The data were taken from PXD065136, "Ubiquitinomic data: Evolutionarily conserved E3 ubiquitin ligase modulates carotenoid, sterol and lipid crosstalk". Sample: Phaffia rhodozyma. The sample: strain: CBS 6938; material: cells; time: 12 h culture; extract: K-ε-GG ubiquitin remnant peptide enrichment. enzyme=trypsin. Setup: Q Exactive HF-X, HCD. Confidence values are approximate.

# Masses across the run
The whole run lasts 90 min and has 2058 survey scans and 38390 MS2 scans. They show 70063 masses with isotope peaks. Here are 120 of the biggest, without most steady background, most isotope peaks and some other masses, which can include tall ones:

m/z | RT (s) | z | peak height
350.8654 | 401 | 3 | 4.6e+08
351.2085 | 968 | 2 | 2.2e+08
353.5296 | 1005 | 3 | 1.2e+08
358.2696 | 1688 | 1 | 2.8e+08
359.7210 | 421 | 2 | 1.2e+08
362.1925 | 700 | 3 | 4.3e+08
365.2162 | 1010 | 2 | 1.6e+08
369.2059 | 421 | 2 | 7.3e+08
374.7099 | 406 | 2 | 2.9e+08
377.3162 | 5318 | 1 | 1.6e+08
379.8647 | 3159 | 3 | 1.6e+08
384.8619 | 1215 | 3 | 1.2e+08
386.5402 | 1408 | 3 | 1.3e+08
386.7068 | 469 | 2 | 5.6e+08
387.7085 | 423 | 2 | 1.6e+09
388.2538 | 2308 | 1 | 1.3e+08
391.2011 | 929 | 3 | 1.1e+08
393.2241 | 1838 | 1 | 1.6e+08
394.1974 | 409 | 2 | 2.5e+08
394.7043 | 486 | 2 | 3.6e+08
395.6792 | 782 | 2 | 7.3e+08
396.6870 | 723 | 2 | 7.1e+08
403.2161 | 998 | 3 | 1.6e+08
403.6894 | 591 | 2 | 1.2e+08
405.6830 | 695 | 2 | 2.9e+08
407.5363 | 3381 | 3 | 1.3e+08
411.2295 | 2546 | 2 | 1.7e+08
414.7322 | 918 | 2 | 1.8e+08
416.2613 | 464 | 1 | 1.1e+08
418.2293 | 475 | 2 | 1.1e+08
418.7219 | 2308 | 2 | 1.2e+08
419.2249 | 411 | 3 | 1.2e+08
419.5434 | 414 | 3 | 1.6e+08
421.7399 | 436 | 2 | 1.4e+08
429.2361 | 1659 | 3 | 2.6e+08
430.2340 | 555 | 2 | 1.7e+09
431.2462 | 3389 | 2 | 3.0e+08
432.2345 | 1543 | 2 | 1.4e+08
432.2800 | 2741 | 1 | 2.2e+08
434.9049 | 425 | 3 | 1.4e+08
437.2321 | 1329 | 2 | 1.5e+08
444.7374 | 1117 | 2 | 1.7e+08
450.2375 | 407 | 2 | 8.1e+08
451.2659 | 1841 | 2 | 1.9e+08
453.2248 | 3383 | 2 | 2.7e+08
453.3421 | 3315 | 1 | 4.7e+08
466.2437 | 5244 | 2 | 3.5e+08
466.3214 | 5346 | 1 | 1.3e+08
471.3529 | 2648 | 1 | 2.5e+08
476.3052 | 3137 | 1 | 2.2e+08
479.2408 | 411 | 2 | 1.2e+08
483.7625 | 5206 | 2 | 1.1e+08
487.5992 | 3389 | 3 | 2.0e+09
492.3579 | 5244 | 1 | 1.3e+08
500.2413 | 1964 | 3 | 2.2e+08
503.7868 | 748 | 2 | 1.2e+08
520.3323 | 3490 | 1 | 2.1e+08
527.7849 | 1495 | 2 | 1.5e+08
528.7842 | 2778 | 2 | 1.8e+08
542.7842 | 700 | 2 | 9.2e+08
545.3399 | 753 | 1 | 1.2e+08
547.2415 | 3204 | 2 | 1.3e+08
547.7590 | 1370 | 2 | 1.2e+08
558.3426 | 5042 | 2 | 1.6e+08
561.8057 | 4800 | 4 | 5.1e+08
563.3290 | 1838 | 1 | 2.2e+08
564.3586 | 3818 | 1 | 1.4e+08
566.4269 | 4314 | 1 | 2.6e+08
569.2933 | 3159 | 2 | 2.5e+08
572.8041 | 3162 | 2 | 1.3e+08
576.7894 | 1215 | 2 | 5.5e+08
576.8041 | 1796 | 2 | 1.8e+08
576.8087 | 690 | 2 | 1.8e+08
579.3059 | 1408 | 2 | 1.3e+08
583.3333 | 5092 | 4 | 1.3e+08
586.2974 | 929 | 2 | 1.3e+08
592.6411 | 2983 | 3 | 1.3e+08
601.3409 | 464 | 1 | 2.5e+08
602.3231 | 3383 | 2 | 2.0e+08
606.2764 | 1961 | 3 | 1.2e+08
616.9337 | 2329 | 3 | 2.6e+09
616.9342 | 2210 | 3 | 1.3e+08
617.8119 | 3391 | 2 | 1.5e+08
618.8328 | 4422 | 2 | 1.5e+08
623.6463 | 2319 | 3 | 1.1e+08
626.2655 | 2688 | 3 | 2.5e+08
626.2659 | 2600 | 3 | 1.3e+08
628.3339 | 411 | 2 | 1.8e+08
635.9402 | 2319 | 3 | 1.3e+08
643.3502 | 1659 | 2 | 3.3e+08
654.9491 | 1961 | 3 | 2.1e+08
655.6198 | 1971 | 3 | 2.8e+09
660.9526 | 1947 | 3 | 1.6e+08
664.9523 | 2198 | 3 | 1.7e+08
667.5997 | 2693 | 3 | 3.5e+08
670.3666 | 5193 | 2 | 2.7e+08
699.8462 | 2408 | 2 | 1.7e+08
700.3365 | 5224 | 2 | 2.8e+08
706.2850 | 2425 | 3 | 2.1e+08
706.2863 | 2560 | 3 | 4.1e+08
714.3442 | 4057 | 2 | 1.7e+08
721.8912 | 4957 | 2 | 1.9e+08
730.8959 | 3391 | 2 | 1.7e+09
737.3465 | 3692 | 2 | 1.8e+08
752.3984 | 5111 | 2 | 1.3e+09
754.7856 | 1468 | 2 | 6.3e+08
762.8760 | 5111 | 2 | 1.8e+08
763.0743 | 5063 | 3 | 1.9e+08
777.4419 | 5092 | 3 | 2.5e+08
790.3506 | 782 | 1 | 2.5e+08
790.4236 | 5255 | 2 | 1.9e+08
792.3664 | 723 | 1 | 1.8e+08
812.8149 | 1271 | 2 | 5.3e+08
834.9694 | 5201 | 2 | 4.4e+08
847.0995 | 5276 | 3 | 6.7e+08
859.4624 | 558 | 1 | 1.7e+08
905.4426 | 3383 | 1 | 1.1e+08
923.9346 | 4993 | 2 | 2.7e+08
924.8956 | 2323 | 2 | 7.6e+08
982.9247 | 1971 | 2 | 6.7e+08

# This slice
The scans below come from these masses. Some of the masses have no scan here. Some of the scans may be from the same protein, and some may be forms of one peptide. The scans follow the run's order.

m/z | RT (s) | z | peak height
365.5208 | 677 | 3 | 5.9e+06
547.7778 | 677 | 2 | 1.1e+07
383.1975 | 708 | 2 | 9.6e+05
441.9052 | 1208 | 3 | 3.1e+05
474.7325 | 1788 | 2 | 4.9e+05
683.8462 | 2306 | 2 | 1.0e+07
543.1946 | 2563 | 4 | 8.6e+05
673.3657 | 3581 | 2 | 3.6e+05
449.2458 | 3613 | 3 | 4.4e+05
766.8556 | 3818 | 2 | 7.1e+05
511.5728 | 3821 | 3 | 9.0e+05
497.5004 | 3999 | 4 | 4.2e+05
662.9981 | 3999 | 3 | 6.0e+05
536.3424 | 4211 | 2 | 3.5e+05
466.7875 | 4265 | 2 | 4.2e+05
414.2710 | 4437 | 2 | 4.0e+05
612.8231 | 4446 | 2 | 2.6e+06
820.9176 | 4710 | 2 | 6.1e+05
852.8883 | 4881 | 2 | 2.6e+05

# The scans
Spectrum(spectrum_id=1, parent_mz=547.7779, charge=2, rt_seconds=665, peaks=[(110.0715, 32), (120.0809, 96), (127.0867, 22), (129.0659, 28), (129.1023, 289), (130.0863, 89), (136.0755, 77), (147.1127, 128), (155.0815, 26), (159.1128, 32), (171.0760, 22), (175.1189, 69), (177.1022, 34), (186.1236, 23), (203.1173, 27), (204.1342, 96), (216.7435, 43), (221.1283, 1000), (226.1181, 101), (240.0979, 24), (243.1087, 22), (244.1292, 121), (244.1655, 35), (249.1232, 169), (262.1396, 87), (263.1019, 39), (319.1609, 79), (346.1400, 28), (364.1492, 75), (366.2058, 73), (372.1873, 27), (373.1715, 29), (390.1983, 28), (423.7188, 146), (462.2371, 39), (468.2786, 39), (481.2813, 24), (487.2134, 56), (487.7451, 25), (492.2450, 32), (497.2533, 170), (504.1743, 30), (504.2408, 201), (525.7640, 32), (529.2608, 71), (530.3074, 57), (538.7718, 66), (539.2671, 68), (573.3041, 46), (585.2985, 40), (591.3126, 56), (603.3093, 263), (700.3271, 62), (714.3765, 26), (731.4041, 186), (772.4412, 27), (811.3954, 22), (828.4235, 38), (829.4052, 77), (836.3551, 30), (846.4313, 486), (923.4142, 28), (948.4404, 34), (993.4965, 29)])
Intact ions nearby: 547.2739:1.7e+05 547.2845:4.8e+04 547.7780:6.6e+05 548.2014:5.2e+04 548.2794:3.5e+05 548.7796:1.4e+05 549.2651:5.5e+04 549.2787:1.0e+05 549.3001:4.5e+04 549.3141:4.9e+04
Marked peaks: 120.0809 is F immonium, 129.1023 is y_1-H2O, 130.0863 is y_1-NH3, 147.1127 is y_1, 221.1283 is a_2, 243.1087 is int(NQ), 244.1292 is y_2-H2O, 249.1232 is b_2, 262.1396 is y_2, 263.1019 is int(FD), 346.1400 is b_3-H2O, 364.1492 is b_3, 366.2058 is y_6++, 372.1873 is y_3-H2O, 373.1715 is y_3-NH3, 390.1983 is y_3, 423.7188 is y_7++, 487.2134 is y_4-NH3, 492.2450 is b_4, 497.2533 is y_8++, 504.2408 is y_4, 538.7718 is parent-H2O++, 539.2671 is parent-NH3++, 573.3041 is b_5-H2O, 585.2985 is y_5-H2O, 591.3126 is b_5, 603.3093 is y_5, 714.3765 is y_6-NH3, 731.4041 is y_6, 828.4235 is y_7-H2O, 829.4052 is y_7-NH3, 846.4313 is y_7, 948.4404 is b_8, 993.4965 is y_8
Proposed sequence: TFDKVNQDK
Match confidence: 99%
Close rivals: none in contention

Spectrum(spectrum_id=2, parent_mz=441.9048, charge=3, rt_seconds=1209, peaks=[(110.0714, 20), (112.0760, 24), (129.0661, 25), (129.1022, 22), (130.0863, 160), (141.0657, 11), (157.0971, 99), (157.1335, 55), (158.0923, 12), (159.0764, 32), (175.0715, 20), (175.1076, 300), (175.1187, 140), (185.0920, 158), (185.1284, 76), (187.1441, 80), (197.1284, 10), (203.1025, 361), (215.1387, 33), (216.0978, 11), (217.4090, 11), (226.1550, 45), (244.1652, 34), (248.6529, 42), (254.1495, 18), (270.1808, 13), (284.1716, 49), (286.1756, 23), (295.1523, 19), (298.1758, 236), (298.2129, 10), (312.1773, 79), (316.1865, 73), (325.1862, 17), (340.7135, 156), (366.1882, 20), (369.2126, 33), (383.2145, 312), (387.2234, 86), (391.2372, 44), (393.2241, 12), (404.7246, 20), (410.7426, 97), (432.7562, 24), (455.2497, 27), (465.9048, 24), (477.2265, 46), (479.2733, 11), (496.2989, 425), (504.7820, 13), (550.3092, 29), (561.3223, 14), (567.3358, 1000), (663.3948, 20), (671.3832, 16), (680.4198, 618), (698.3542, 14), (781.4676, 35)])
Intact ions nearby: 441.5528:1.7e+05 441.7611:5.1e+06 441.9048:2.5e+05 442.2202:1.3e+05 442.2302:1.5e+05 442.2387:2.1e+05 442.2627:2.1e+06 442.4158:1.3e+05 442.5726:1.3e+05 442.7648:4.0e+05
Marked peaks: 110.0714 is H immonium, 129.1022 is y_1-H2O, 130.0863 is y_1-NH3, 175.0715 is a_2, 226.1550 is y_2-H2O, 244.1652 is y_2, 404.7246 is y_7++, 455.2497 is y_8++, 504.7820 is y_9++, 561.3223 is y_10++, 671.3832 is y_6
Proposed sequence: DSLVTHDGVRPK
Match confidence: 90%
Close rivals: none in contention
Likely co-fragmented peptide: TTIAIAHR [z=2] - 175.1187 is y_1, 203.1025 is b_2, 312.1773 is y_2, 316.1865 is b_3, 383.2145 is y_3, 387.2234 is b_4, 496.2989 is y_4, 567.3358 is y_5, 680.4198 is y_6, 781.4676 is y_7

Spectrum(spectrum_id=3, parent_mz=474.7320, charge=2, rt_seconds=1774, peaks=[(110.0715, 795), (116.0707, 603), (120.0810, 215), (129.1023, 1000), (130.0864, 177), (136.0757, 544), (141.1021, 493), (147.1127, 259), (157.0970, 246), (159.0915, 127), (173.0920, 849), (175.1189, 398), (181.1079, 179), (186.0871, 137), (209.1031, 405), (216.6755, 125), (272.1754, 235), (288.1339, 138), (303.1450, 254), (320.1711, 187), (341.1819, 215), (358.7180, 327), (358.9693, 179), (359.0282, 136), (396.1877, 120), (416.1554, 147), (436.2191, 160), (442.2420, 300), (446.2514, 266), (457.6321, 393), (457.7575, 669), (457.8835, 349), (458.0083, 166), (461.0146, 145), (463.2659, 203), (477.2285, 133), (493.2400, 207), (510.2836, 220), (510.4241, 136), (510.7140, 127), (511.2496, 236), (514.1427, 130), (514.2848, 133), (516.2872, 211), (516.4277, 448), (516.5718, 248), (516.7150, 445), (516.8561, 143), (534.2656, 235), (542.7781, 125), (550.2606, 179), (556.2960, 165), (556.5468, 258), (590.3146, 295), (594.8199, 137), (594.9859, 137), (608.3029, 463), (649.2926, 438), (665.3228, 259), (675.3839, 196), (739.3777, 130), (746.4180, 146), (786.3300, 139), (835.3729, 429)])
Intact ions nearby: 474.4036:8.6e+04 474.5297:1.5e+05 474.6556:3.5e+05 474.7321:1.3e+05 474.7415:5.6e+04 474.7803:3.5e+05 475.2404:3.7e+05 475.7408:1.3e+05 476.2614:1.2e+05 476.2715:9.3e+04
Marked peaks: 110.0715 is H immonium, 129.1023 is y_1-H2O, 130.0864 is y_1-NH3, 136.0757 is Y immonium, 147.1127 is y_1, 159.0915 is W immonium, 272.1754 is a_2, 534.2656 is y_4, 649.2926 is y_5, 835.3729 is y_6
Proposed sequence: IWDYHSK
Match confidence: 85%
Close rivals: something else - 15%

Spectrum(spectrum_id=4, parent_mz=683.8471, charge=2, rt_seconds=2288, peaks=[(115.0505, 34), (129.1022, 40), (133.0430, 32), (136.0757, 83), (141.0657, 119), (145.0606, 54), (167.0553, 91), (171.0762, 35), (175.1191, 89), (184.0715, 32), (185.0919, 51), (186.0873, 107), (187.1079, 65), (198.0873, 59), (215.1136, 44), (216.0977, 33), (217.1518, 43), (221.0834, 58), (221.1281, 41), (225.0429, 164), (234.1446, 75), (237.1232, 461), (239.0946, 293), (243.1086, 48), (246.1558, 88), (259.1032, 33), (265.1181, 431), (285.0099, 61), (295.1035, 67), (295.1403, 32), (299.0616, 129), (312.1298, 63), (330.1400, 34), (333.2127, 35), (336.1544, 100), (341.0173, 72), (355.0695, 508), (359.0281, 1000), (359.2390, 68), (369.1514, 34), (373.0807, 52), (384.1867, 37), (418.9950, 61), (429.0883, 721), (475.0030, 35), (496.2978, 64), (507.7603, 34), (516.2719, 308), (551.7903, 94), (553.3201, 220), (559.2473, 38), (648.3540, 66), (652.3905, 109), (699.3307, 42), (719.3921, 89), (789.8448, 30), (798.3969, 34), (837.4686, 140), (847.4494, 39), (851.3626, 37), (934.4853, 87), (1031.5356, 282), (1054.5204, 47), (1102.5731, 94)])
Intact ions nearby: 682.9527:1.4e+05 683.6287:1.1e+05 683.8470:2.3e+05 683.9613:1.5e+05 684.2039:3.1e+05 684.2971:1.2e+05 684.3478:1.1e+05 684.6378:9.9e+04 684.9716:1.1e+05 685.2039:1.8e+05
Marked peaks: 129.1022 is y_1-H2O, 136.0757 is Y immonium, 234.1446 is y_2, 237.1232 is a_2, 265.1181 is b_2, 333.2127 is y_3, 336.1544 is b_3, 384.1867 is int(APSQ), 507.7603 is y_10-NH3++, 516.2719 is y_10++, 551.7903 is y_11++, 648.3540 is y_6, 719.3921 is y_7, 847.4494 is y_8, 934.4853 is y_9, 1031.5356 is y_10, 1102.5731 is y_11
Proposed sequence: TYAPSQASEVVSK
Match confidence: 99%
Close rivals: none in contention

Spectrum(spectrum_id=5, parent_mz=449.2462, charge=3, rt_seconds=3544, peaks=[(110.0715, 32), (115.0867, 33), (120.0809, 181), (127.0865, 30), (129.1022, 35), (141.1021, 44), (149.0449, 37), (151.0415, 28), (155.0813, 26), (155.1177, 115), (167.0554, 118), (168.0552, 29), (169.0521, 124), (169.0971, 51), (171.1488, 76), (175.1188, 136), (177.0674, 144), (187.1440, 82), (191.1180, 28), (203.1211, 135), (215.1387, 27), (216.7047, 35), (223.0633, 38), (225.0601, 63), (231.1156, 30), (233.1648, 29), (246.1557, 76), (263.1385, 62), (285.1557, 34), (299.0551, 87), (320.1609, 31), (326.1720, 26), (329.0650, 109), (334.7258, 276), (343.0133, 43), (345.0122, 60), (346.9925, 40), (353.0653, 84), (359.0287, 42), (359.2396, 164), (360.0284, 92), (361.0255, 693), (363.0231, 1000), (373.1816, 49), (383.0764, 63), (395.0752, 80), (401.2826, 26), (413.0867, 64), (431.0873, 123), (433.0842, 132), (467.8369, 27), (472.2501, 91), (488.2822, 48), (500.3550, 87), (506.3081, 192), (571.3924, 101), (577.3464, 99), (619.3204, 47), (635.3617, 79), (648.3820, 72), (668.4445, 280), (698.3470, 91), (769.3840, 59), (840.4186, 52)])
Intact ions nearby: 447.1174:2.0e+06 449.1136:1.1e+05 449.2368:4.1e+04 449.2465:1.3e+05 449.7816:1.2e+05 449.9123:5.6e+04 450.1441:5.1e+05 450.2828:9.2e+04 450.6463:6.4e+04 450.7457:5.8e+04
Marked peaks: 120.0809 is F immonium, 175.1188 is y_1, 246.1557 is y_2, 285.1557 is b_5++, 326.1720 is int(VPE), 359.2396 is y_3, 373.1816 is b_3, 472.2501 is b_4, 506.3081 is y_4, 577.3464 is y_5, 648.3820 is y_6, 698.3470 is b_6, 769.3840 is b_7, 840.4186 is b_8
Proposed sequence: TDRVPEAAFLAR
Match confidence: 99%
Close rivals: none in contention

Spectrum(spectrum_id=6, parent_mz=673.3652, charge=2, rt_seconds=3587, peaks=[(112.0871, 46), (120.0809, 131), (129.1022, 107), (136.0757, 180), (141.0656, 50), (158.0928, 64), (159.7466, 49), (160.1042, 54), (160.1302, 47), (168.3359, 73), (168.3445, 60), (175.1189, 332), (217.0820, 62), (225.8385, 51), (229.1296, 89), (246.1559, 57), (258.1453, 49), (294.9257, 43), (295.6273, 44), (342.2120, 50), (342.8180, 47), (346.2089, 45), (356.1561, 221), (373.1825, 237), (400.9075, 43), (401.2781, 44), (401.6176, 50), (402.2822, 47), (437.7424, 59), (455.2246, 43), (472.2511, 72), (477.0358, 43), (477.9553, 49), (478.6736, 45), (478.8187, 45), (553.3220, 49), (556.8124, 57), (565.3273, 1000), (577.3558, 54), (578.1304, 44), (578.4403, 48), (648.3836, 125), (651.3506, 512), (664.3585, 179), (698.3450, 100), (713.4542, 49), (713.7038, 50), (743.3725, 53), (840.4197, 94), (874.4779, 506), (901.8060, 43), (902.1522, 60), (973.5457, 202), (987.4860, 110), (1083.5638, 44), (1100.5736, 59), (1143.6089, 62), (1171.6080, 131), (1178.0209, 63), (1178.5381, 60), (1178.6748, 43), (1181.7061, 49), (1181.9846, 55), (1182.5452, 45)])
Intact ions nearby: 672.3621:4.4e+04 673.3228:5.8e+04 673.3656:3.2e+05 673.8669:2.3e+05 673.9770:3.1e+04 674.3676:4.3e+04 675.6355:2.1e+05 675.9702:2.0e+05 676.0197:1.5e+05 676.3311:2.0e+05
The same neutral mass as scan 5, at another charge. Shared peaks include that scan's b_3, b_4, b_6, b_8, y_1, y_2 and y_6.
Marked peaks: 112.0871 is R-NH3 immonium, 120.0809 is F immonium, 158.0928 is y_1-NH3, 175.1189 is y_1, 217.0820 is b_2, 229.1296 is y_2-NH3, 246.1559 is y_2, 342.2120 is y_3-NH3, 356.1561 is b_3-NH3, 373.1825 is b_3, 437.7424 is y_8++, 455.2246 is b_4-NH3, 472.2511 is b_4, 556.8124 is y_10-NH3++, 565.3273 is y_10++, 648.3836 is y_6, 664.3585 is parent-H2O++, 698.3450 is b_6, 840.4197 is b_8, 874.4779 is y_8, 973.5457 is y_9, 987.4860 is b_9, 1100.5736 is b_10, 1143.6089 is a_11, 1171.6080 is b_11
Proposed sequence: TDRVPEAAFLAR
Match confidence: 99%
Close rivals: none in contention

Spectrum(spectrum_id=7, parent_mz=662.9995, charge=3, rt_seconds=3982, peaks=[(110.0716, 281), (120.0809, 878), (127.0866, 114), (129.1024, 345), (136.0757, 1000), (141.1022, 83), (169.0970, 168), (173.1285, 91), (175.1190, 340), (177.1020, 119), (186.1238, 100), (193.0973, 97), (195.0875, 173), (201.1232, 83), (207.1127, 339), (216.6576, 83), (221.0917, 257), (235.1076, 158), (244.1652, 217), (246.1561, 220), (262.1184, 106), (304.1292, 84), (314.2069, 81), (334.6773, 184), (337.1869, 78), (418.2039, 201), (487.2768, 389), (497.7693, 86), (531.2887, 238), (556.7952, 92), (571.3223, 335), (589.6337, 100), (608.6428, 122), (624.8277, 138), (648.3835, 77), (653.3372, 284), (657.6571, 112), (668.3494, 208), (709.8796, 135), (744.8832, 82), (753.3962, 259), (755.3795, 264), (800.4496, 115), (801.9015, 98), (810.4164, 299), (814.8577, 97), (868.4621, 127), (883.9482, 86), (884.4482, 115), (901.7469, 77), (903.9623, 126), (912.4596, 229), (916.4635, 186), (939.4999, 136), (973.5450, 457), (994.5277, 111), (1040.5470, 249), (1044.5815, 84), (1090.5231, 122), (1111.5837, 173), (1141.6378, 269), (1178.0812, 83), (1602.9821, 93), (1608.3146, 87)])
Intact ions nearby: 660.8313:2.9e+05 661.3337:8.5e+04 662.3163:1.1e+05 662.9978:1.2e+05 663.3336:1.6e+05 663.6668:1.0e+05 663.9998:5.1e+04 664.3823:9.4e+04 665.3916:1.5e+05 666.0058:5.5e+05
Marked peaks: 110.0716 is H immonium, 120.0809 is F immonium, 136.0757 is Y immonium, 173.1285 is int(SL-CO), 175.1190 is y_1, 193.0973 is a_2, 195.0875 is int(GH), 201.1232 is int(SL), 221.0917 is b_2, 262.1184 is int(FN), 334.6773 is y_5++, 418.2039 is y_3, 531.2887 is y_4, 589.6337 is y_16+++, 608.6428 is y_17+++, 624.8277 is y_11++, 653.3372 is y_12++, 668.3494 is y_5, 709.8796 is y_13++, 744.8832 is y_14-NH3++, 753.3962 is y_14++, 755.3795 is y_6, 801.9015 is y_15-NH3++, 810.4164 is y_15++, 868.4621 is y_7, 883.9482 is y_16++, 884.4482 is y_16++ isotope, 912.4596 is y_17++, 939.4999 is y_8, 1040.5470 is y_9, 1111.5837 is y_10
Proposed sequence: YGFNSLGHATALSHIQDR
Match confidence: 99%
Close rivals: none in contention

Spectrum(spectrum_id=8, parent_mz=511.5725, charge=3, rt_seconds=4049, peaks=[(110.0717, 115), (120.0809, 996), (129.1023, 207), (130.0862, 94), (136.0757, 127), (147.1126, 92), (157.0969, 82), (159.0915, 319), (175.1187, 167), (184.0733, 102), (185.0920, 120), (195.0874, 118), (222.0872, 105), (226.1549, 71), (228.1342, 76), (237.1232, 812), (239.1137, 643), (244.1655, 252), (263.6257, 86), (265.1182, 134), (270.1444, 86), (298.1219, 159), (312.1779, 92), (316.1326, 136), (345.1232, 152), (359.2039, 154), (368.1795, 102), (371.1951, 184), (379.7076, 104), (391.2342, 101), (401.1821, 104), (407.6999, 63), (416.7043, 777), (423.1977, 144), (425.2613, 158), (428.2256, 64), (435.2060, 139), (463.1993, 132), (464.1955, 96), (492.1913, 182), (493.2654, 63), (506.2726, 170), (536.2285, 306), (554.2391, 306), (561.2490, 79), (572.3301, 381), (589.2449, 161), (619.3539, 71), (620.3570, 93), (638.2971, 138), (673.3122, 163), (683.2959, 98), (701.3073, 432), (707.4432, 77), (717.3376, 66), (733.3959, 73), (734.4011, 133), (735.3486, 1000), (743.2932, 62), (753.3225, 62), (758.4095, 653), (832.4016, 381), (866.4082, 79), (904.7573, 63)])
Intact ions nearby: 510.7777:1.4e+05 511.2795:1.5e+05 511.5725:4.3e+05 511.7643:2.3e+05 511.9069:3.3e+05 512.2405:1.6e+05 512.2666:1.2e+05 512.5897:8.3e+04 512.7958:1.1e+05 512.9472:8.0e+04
Marked peaks: 110.0717 is H immonium, 120.0809 is F immonium, 129.1023 is y_1-H2O, 130.0862 is y_1-NH3, 147.1126 is y_1, 157.0969 is int(PS-CO), 185.0920 is int(PS), 226.1549 is y_2-H2O, 239.1137 is b_2, 244.1655 is y_2, 298.1219 is int(PSM-H2O), 316.1326 is int(PSM), 345.1232 is int(PSC[Carbamidomethyl]), 368.1795 is y_6++, 391.2342 is y_3, 407.6999 is y_7-H2O++, 416.7043 is y_7++, 423.1977 is b_4, 463.1993 is int(PSMF), 492.1913 is int(PSC[Carbamidomethyl]F), 536.2285 is b_5-H2O, 554.2391 is b_5, 589.2449 is int(PPSC[Carbamidomethyl]F), 638.2971 is y_5, 673.3122 is a_6, 683.2959 is b_6-H2O, 701.3073 is b_6, 717.3376 is y_6-H2O, 735.3486 is y_6, 832.4016 is y_7
Proposed sequence: THPSMFPPSC[Carbamidomethyl]FPK
Match confidence: 99%
Close rivals: none in contention

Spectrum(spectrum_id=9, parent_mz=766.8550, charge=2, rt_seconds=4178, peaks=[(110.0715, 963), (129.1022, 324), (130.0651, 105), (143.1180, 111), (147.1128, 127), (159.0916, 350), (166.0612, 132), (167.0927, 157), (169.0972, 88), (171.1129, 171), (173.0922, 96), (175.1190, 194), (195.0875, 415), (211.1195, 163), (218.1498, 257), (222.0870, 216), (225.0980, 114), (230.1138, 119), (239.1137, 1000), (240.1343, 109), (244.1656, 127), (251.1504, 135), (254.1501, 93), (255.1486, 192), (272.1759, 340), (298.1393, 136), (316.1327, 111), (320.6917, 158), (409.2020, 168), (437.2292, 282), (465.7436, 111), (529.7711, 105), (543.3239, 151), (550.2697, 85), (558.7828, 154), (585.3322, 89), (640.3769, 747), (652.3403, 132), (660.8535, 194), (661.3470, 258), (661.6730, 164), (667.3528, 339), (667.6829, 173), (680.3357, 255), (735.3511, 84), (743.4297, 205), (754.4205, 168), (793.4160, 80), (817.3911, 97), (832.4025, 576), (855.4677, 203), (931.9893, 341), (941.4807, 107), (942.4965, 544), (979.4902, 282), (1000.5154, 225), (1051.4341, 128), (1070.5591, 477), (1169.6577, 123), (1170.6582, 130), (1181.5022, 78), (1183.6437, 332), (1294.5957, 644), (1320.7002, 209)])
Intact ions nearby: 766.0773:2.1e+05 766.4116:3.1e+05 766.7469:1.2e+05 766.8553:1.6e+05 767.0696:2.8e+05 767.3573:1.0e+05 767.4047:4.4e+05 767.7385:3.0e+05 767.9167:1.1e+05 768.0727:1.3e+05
Same neutral mass as scan 8, in a different charge state, but 2 min later. Recurring here: scan 8's b_2, y_1, y_2, y_6 and y_7.
Marked peaks: 110.0715 is H immonium, 129.1022 is y_1-H2O, 147.1128 is y_1, 211.1195 is a_2, 239.1137 is b_2, 244.1656 is y_2, 316.1327 is int(PSM), 735.3511 is y_6, 832.4025 is y_7, 1294.5957 is y_11
Proposed sequence: THPSMFPPSC[Carbamidomethyl]FPK
Match confidence: 99%
Close rivals: none in contention
Likely co-fragmented peptide: WLHSDQLVHLQSTNPPTAVR [z=3] - 175.1190 is y_1, 437.2292 is b_3, 543.3239 is y_5, 640.3769 is y_6, 754.4205 is y_7, 855.4677 is y_8, 942.4965 is y_9, 1070.5591 is y_10, 1183.6437 is y_11, 1320.7002 is y_12

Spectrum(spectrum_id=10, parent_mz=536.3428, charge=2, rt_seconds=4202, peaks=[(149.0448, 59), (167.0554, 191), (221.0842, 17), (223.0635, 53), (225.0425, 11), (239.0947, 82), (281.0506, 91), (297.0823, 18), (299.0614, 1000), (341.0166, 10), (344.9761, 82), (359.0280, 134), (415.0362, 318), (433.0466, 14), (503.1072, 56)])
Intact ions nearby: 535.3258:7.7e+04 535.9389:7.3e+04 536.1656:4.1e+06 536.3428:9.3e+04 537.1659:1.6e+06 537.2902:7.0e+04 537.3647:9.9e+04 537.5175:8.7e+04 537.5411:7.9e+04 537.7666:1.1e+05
Marked peaks: nothing assigned
Proposed sequence: LGQLLTTVVK
Match confidence: 60%
Close rivals: something else - 40%

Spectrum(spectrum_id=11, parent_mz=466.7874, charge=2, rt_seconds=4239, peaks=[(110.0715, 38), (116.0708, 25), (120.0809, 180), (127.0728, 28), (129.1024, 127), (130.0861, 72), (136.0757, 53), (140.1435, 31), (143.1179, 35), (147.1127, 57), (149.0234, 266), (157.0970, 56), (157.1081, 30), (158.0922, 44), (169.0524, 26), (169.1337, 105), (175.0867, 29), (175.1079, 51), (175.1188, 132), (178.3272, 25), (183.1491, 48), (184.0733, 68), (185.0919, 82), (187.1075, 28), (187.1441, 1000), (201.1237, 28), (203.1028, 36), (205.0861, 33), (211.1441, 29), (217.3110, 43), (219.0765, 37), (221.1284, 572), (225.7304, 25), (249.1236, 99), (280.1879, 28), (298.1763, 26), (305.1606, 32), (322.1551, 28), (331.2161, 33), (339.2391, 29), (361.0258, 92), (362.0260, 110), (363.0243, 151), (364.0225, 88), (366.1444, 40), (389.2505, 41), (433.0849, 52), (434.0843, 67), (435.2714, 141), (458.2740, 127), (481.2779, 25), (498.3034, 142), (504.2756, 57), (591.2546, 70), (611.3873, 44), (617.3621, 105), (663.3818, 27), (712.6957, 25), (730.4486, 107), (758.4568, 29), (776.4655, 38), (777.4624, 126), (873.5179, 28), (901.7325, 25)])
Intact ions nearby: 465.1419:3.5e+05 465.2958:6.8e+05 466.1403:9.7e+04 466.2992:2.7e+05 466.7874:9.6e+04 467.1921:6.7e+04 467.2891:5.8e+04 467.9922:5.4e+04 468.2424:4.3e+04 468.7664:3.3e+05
Marked peaks: 120.0809 is F immonium, 157.1081 is y_1-H2O, 158.0922 is y_1-NH3, 175.1188 is y_1, 305.1606 is y_2-NH3, 435.2714 is y_3, 458.2740 is parent-NH3++, 481.2779 is b_4-NH3, 498.3034 is b_4, 611.3873 is b_5, 663.3818 is y_5, 758.4568 is b_6, 776.4655 is y_6
Proposed sequence: RILDIFR
Match confidence: 55%
Close rivals: RLIDLFR - 30%; RLIDIFR - 10%
I/L variants: identical fragment masses.

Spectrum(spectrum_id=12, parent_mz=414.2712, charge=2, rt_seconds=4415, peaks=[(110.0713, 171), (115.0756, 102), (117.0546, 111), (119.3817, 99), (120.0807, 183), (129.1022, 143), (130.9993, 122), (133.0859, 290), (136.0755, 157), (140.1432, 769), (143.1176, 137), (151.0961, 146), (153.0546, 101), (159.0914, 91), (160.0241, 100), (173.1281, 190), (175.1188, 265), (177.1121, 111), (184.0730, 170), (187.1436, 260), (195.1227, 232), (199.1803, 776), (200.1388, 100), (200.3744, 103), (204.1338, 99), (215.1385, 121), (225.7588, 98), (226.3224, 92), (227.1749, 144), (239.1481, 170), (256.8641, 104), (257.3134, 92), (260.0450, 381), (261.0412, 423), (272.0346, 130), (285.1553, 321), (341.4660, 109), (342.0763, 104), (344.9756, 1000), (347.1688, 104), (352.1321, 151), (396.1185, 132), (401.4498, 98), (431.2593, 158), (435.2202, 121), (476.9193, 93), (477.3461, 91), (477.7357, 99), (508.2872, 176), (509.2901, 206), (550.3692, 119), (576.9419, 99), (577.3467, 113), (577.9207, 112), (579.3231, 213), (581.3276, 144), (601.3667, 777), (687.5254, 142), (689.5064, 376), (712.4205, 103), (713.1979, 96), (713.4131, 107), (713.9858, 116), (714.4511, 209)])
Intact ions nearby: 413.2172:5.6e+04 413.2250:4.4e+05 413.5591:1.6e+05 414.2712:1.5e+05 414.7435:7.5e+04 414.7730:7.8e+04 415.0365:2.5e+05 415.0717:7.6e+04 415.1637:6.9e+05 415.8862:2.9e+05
Marked peaks: 129.1022 is y_1-H2O, 199.1803 is a_2, 204.1338 is y_2, 227.1749 is b_2, 431.2593 is y_4, 601.3667 is y_6, 714.4511 is y_7
Proposed sequence: LLGINLGK
Match confidence: 90%
Close rivals: none in contention

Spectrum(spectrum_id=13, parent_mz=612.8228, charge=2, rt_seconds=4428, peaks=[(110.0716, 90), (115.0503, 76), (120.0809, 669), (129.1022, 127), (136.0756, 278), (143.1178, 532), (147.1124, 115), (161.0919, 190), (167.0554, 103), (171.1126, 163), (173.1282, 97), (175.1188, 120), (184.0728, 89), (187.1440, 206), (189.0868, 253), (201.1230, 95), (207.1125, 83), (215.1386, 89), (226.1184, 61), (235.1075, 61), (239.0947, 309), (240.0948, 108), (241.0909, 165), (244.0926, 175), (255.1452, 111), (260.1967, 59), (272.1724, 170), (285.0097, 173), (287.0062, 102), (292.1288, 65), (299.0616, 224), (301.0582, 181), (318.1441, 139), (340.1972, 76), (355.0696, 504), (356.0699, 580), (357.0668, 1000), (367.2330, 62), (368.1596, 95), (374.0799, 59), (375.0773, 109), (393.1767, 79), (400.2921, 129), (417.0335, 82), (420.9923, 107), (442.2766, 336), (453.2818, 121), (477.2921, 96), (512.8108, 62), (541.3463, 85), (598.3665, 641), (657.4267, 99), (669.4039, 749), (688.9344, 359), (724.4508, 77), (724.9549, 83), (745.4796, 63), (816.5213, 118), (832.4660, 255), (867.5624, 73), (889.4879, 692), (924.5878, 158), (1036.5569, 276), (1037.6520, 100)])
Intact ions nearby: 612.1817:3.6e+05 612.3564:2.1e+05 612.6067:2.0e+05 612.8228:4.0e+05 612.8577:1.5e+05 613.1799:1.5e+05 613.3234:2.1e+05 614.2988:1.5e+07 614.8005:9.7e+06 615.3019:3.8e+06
Marked peaks: 120.0809 is F immonium, 136.0756 is Y immonium, 161.0919 is a_2, 175.1188 is y_1, 189.0868 is b_2, 255.1452 is y_2-NH3, 272.1724 is y_2, 292.1288 is int(SFG), 318.1441 is b_3-H2O, 367.2330 is int(VGLP), 368.1596 is int(FGY), 393.1767 is b_4, 442.2766 is y_4, 541.3463 is y_5, 598.3665 is y_6, 669.4039 is y_7, 832.4660 is y_8, 889.4879 is y_9, 1036.5569 is y_10
Proposed sequence: TSFGYAGVGLPR
Match confidence: 99%
Close rivals: none in contention

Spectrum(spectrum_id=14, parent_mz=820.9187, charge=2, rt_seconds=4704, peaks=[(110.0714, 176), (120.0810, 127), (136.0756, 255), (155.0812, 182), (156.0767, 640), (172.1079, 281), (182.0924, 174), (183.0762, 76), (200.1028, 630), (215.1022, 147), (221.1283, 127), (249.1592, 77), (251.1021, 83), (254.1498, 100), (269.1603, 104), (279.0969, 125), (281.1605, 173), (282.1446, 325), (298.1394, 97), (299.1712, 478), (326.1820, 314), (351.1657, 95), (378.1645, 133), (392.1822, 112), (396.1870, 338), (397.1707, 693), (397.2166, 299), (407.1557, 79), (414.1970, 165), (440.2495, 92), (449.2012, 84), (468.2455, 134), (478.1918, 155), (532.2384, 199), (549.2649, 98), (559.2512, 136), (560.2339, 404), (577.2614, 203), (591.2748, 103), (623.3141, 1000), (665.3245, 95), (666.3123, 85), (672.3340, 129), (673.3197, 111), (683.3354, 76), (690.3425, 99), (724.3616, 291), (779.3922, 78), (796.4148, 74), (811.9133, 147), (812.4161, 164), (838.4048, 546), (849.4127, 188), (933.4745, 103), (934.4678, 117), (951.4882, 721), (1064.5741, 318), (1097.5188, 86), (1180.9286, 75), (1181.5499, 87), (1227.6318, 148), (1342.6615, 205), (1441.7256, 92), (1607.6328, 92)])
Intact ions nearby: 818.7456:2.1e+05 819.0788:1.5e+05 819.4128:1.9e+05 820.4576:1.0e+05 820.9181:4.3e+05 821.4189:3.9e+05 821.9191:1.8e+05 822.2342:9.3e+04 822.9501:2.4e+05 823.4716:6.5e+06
Marked peaks: 110.0714 is H immonium, 136.0756 is Y immonium, 156.0767 is y_1, 172.1079 is a_2, 182.0924 is b_2-H2O, 183.0762 is b_2-NH3, 200.1028 is b_2, 215.1022 is int(VD), 251.1021 is int(DY-CO), 269.1603 is y_2, 279.0969 is int(DY), 281.1605 is b_3-H2O, 282.1446 is b_3-NH3, 298.1394 is int(PEA), 299.1712 is b_3, 326.1820 is y_3, 378.1645 is int(VDY), 392.1822 is int(DYI), 396.1870 is b_4-H2O, 397.1707 is b_4-NH3, 397.2166 is y_4, 414.1970 is b_4, 449.2012 is int(AVDY), 468.2455 is int(PEAGL), 549.2649 is a_5, 559.2512 is b_5-H2O, 560.2339 is b_5-NH3, 577.2614 is b_5, 623.3141 is y_6, 672.3340 is b_6-H2O, 673.3197 is b_6-NH3, 690.3425 is b_6, 724.3616 is y_7, 811.9133 is parent-H2O++, 812.4161 is parent-H2O++ isotope, 838.4048 is y_8, 933.4745 is y_9-H2O, 934.4678 is y_9-NH3, 951.4882 is y_9, 1064.5741 is y_10, 1227.6318 is y_11, 1342.6615 is y_12, 1441.7256 is y_13
Proposed sequence: QAVDYIINTPEAGLH
Match confidence: 99%
Close rivals: none in contention

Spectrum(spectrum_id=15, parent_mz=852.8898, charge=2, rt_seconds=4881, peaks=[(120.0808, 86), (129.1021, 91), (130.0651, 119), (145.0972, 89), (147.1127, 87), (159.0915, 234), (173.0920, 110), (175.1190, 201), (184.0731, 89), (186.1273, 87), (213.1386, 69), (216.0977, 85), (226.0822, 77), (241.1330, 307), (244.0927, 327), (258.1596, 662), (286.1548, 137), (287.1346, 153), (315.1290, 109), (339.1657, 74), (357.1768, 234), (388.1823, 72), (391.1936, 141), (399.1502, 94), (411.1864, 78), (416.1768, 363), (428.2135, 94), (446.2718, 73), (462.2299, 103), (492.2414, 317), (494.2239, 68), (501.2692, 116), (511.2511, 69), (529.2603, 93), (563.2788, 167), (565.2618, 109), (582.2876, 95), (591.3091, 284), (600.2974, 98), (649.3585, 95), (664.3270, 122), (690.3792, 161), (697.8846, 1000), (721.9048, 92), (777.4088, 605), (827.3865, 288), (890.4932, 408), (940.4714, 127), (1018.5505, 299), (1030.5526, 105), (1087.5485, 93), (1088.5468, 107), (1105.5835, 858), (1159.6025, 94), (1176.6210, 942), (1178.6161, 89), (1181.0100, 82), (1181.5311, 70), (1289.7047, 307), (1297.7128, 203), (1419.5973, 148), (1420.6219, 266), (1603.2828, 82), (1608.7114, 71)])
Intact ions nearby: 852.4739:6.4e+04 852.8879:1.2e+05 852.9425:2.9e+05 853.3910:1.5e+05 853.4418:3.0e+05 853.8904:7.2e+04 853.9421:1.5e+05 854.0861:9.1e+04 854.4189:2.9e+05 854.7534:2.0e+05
Marked peaks: 120.0808 is F immonium, 129.1021 is y_1-H2O, 147.1127 is y_1, 159.0915 is W immonium, 258.1596 is a_2, 286.1548 is b_2, 462.2299 is y_4, 563.2788 is y_5, 664.3270 is y_6, 827.3865 is y_7, 940.4714 is y_8, 1087.5485 is y_9, 1088.5468 is y_9 isotope
Proposed sequence: WVGDC[Carbamidomethyl]FIYTTSNNK
Match confidence: 99%
Close rivals: none in contention
Likely co-fragmented peptide: TANELASQLSVVTSER [z=2] - 173.0920 is b_2, 175.1190 is y_1, 287.1346 is b_3, 391.1936 is y_3, 416.1768 is b_4, 492.2414 is y_4, 529.2603 is b_5, 591.3091 is y_5, 600.2974 is b_6, 690.3792 is y_6, 777.4088 is y_7, 890.4932 is y_8, 1018.5505 is y_9, 1105.5835 is y_10, 1176.6210 is y_11, 1289.7047 is y_12

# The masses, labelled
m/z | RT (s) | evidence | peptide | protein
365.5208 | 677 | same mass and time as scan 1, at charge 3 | TFDKVNQDK | Acyl carrier protein (A0A0F7SHM8)
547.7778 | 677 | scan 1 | TFDKVNQDK | Acyl carrier protein (A0A0F7SHM8)
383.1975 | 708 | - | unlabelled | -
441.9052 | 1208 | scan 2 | DSLVTHDGVRPK | Dihydroorotate dehydrogenase (quinone), mitochondrial (A0A0F7SIS7)
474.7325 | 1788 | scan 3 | IWDYHSK | Coatomer subunit beta' (A0A0F7SM21)
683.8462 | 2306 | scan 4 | TYAPSQASEVVSK | Coatomer subunit beta' (A0A0F7SM21)
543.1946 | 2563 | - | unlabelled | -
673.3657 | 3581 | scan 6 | TDRVPEAAFLAR | Coatomer subunit beta' (A0A0F7SM21)
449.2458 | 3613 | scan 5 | TDRVPEAAFLAR | Coatomer subunit beta' (A0A0F7SM21)
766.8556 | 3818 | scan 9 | THPSMFPPSC[Carbamidomethyl]FPK | Dihydroorotate dehydrogenase (quinone), mitochondrial (A0A0F7SIS7)
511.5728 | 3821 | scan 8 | THPSMFPPSC[Carbamidomethyl]FPK | Dihydroorotate dehydrogenase (quinone), mitochondrial (A0A0F7SIS7)
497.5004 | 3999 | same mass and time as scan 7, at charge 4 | YGFNSLGHATALSHIQDR | Dihydroorotate dehydrogenase (quinone), mitochondrial (A0A0F7SIS7)
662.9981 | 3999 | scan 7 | YGFNSLGHATALSHIQDR | Dihydroorotate dehydrogenase (quinone), mitochondrial (A0A0F7SIS7)
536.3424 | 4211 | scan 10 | LGQLLTTVVK (uncertain) | Dihydroorotate dehydrogenase (quinone), mitochondrial (A0A0F7SIS7), if the peptide is right
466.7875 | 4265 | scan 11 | RILDIFR (I or L uncertain) | Acyl carrier protein (A0A0F7SHM8)
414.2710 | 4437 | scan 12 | LLGINLGK | Dihydroorotate dehydrogenase (quinone), mitochondrial (A0A0F7SIS7)
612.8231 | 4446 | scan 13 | TSFGYAGVGLPR | Dihydroorotate dehydrogenase (quinone), mitochondrial (A0A0F7SIS7)
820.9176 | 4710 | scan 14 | QAVDYIINTPEAGLH | Acyl carrier protein (A0A0F7SHM8)
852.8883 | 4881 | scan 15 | WVGDC[Carbamidomethyl]FIYTTSNNK | Coatomer subunit beta' (A0A0F7SM21)

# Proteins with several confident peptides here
- Scans 1, 11 and 14: 3 peptides of Acyl carrier protein (A0A0F7SHM8, Phaffia rhodozyma). These scans cover residues 61-76 and 122-136 of its 136 residues.
- Scans 2, 7, 8, 9, 12 and 13: 5 peptides of Dihydroorotate dehydrogenase (quinone), mitochondrial (A0A0F7SIS7, Phaffia rhodozyma). These scans cover residues 178-195, 202-214, 235-242, 301-312 and 418-429 of its 459 residues. Scan 10 may belong here too.
- Scans 3, 4, 5, 6 and 15: 4 peptides of Coatomer subunit beta' (A0A0F7SM21, Phaffia rhodozyma). These scans cover residues 213-219, 530-543 and 752-776 of its 904 residues.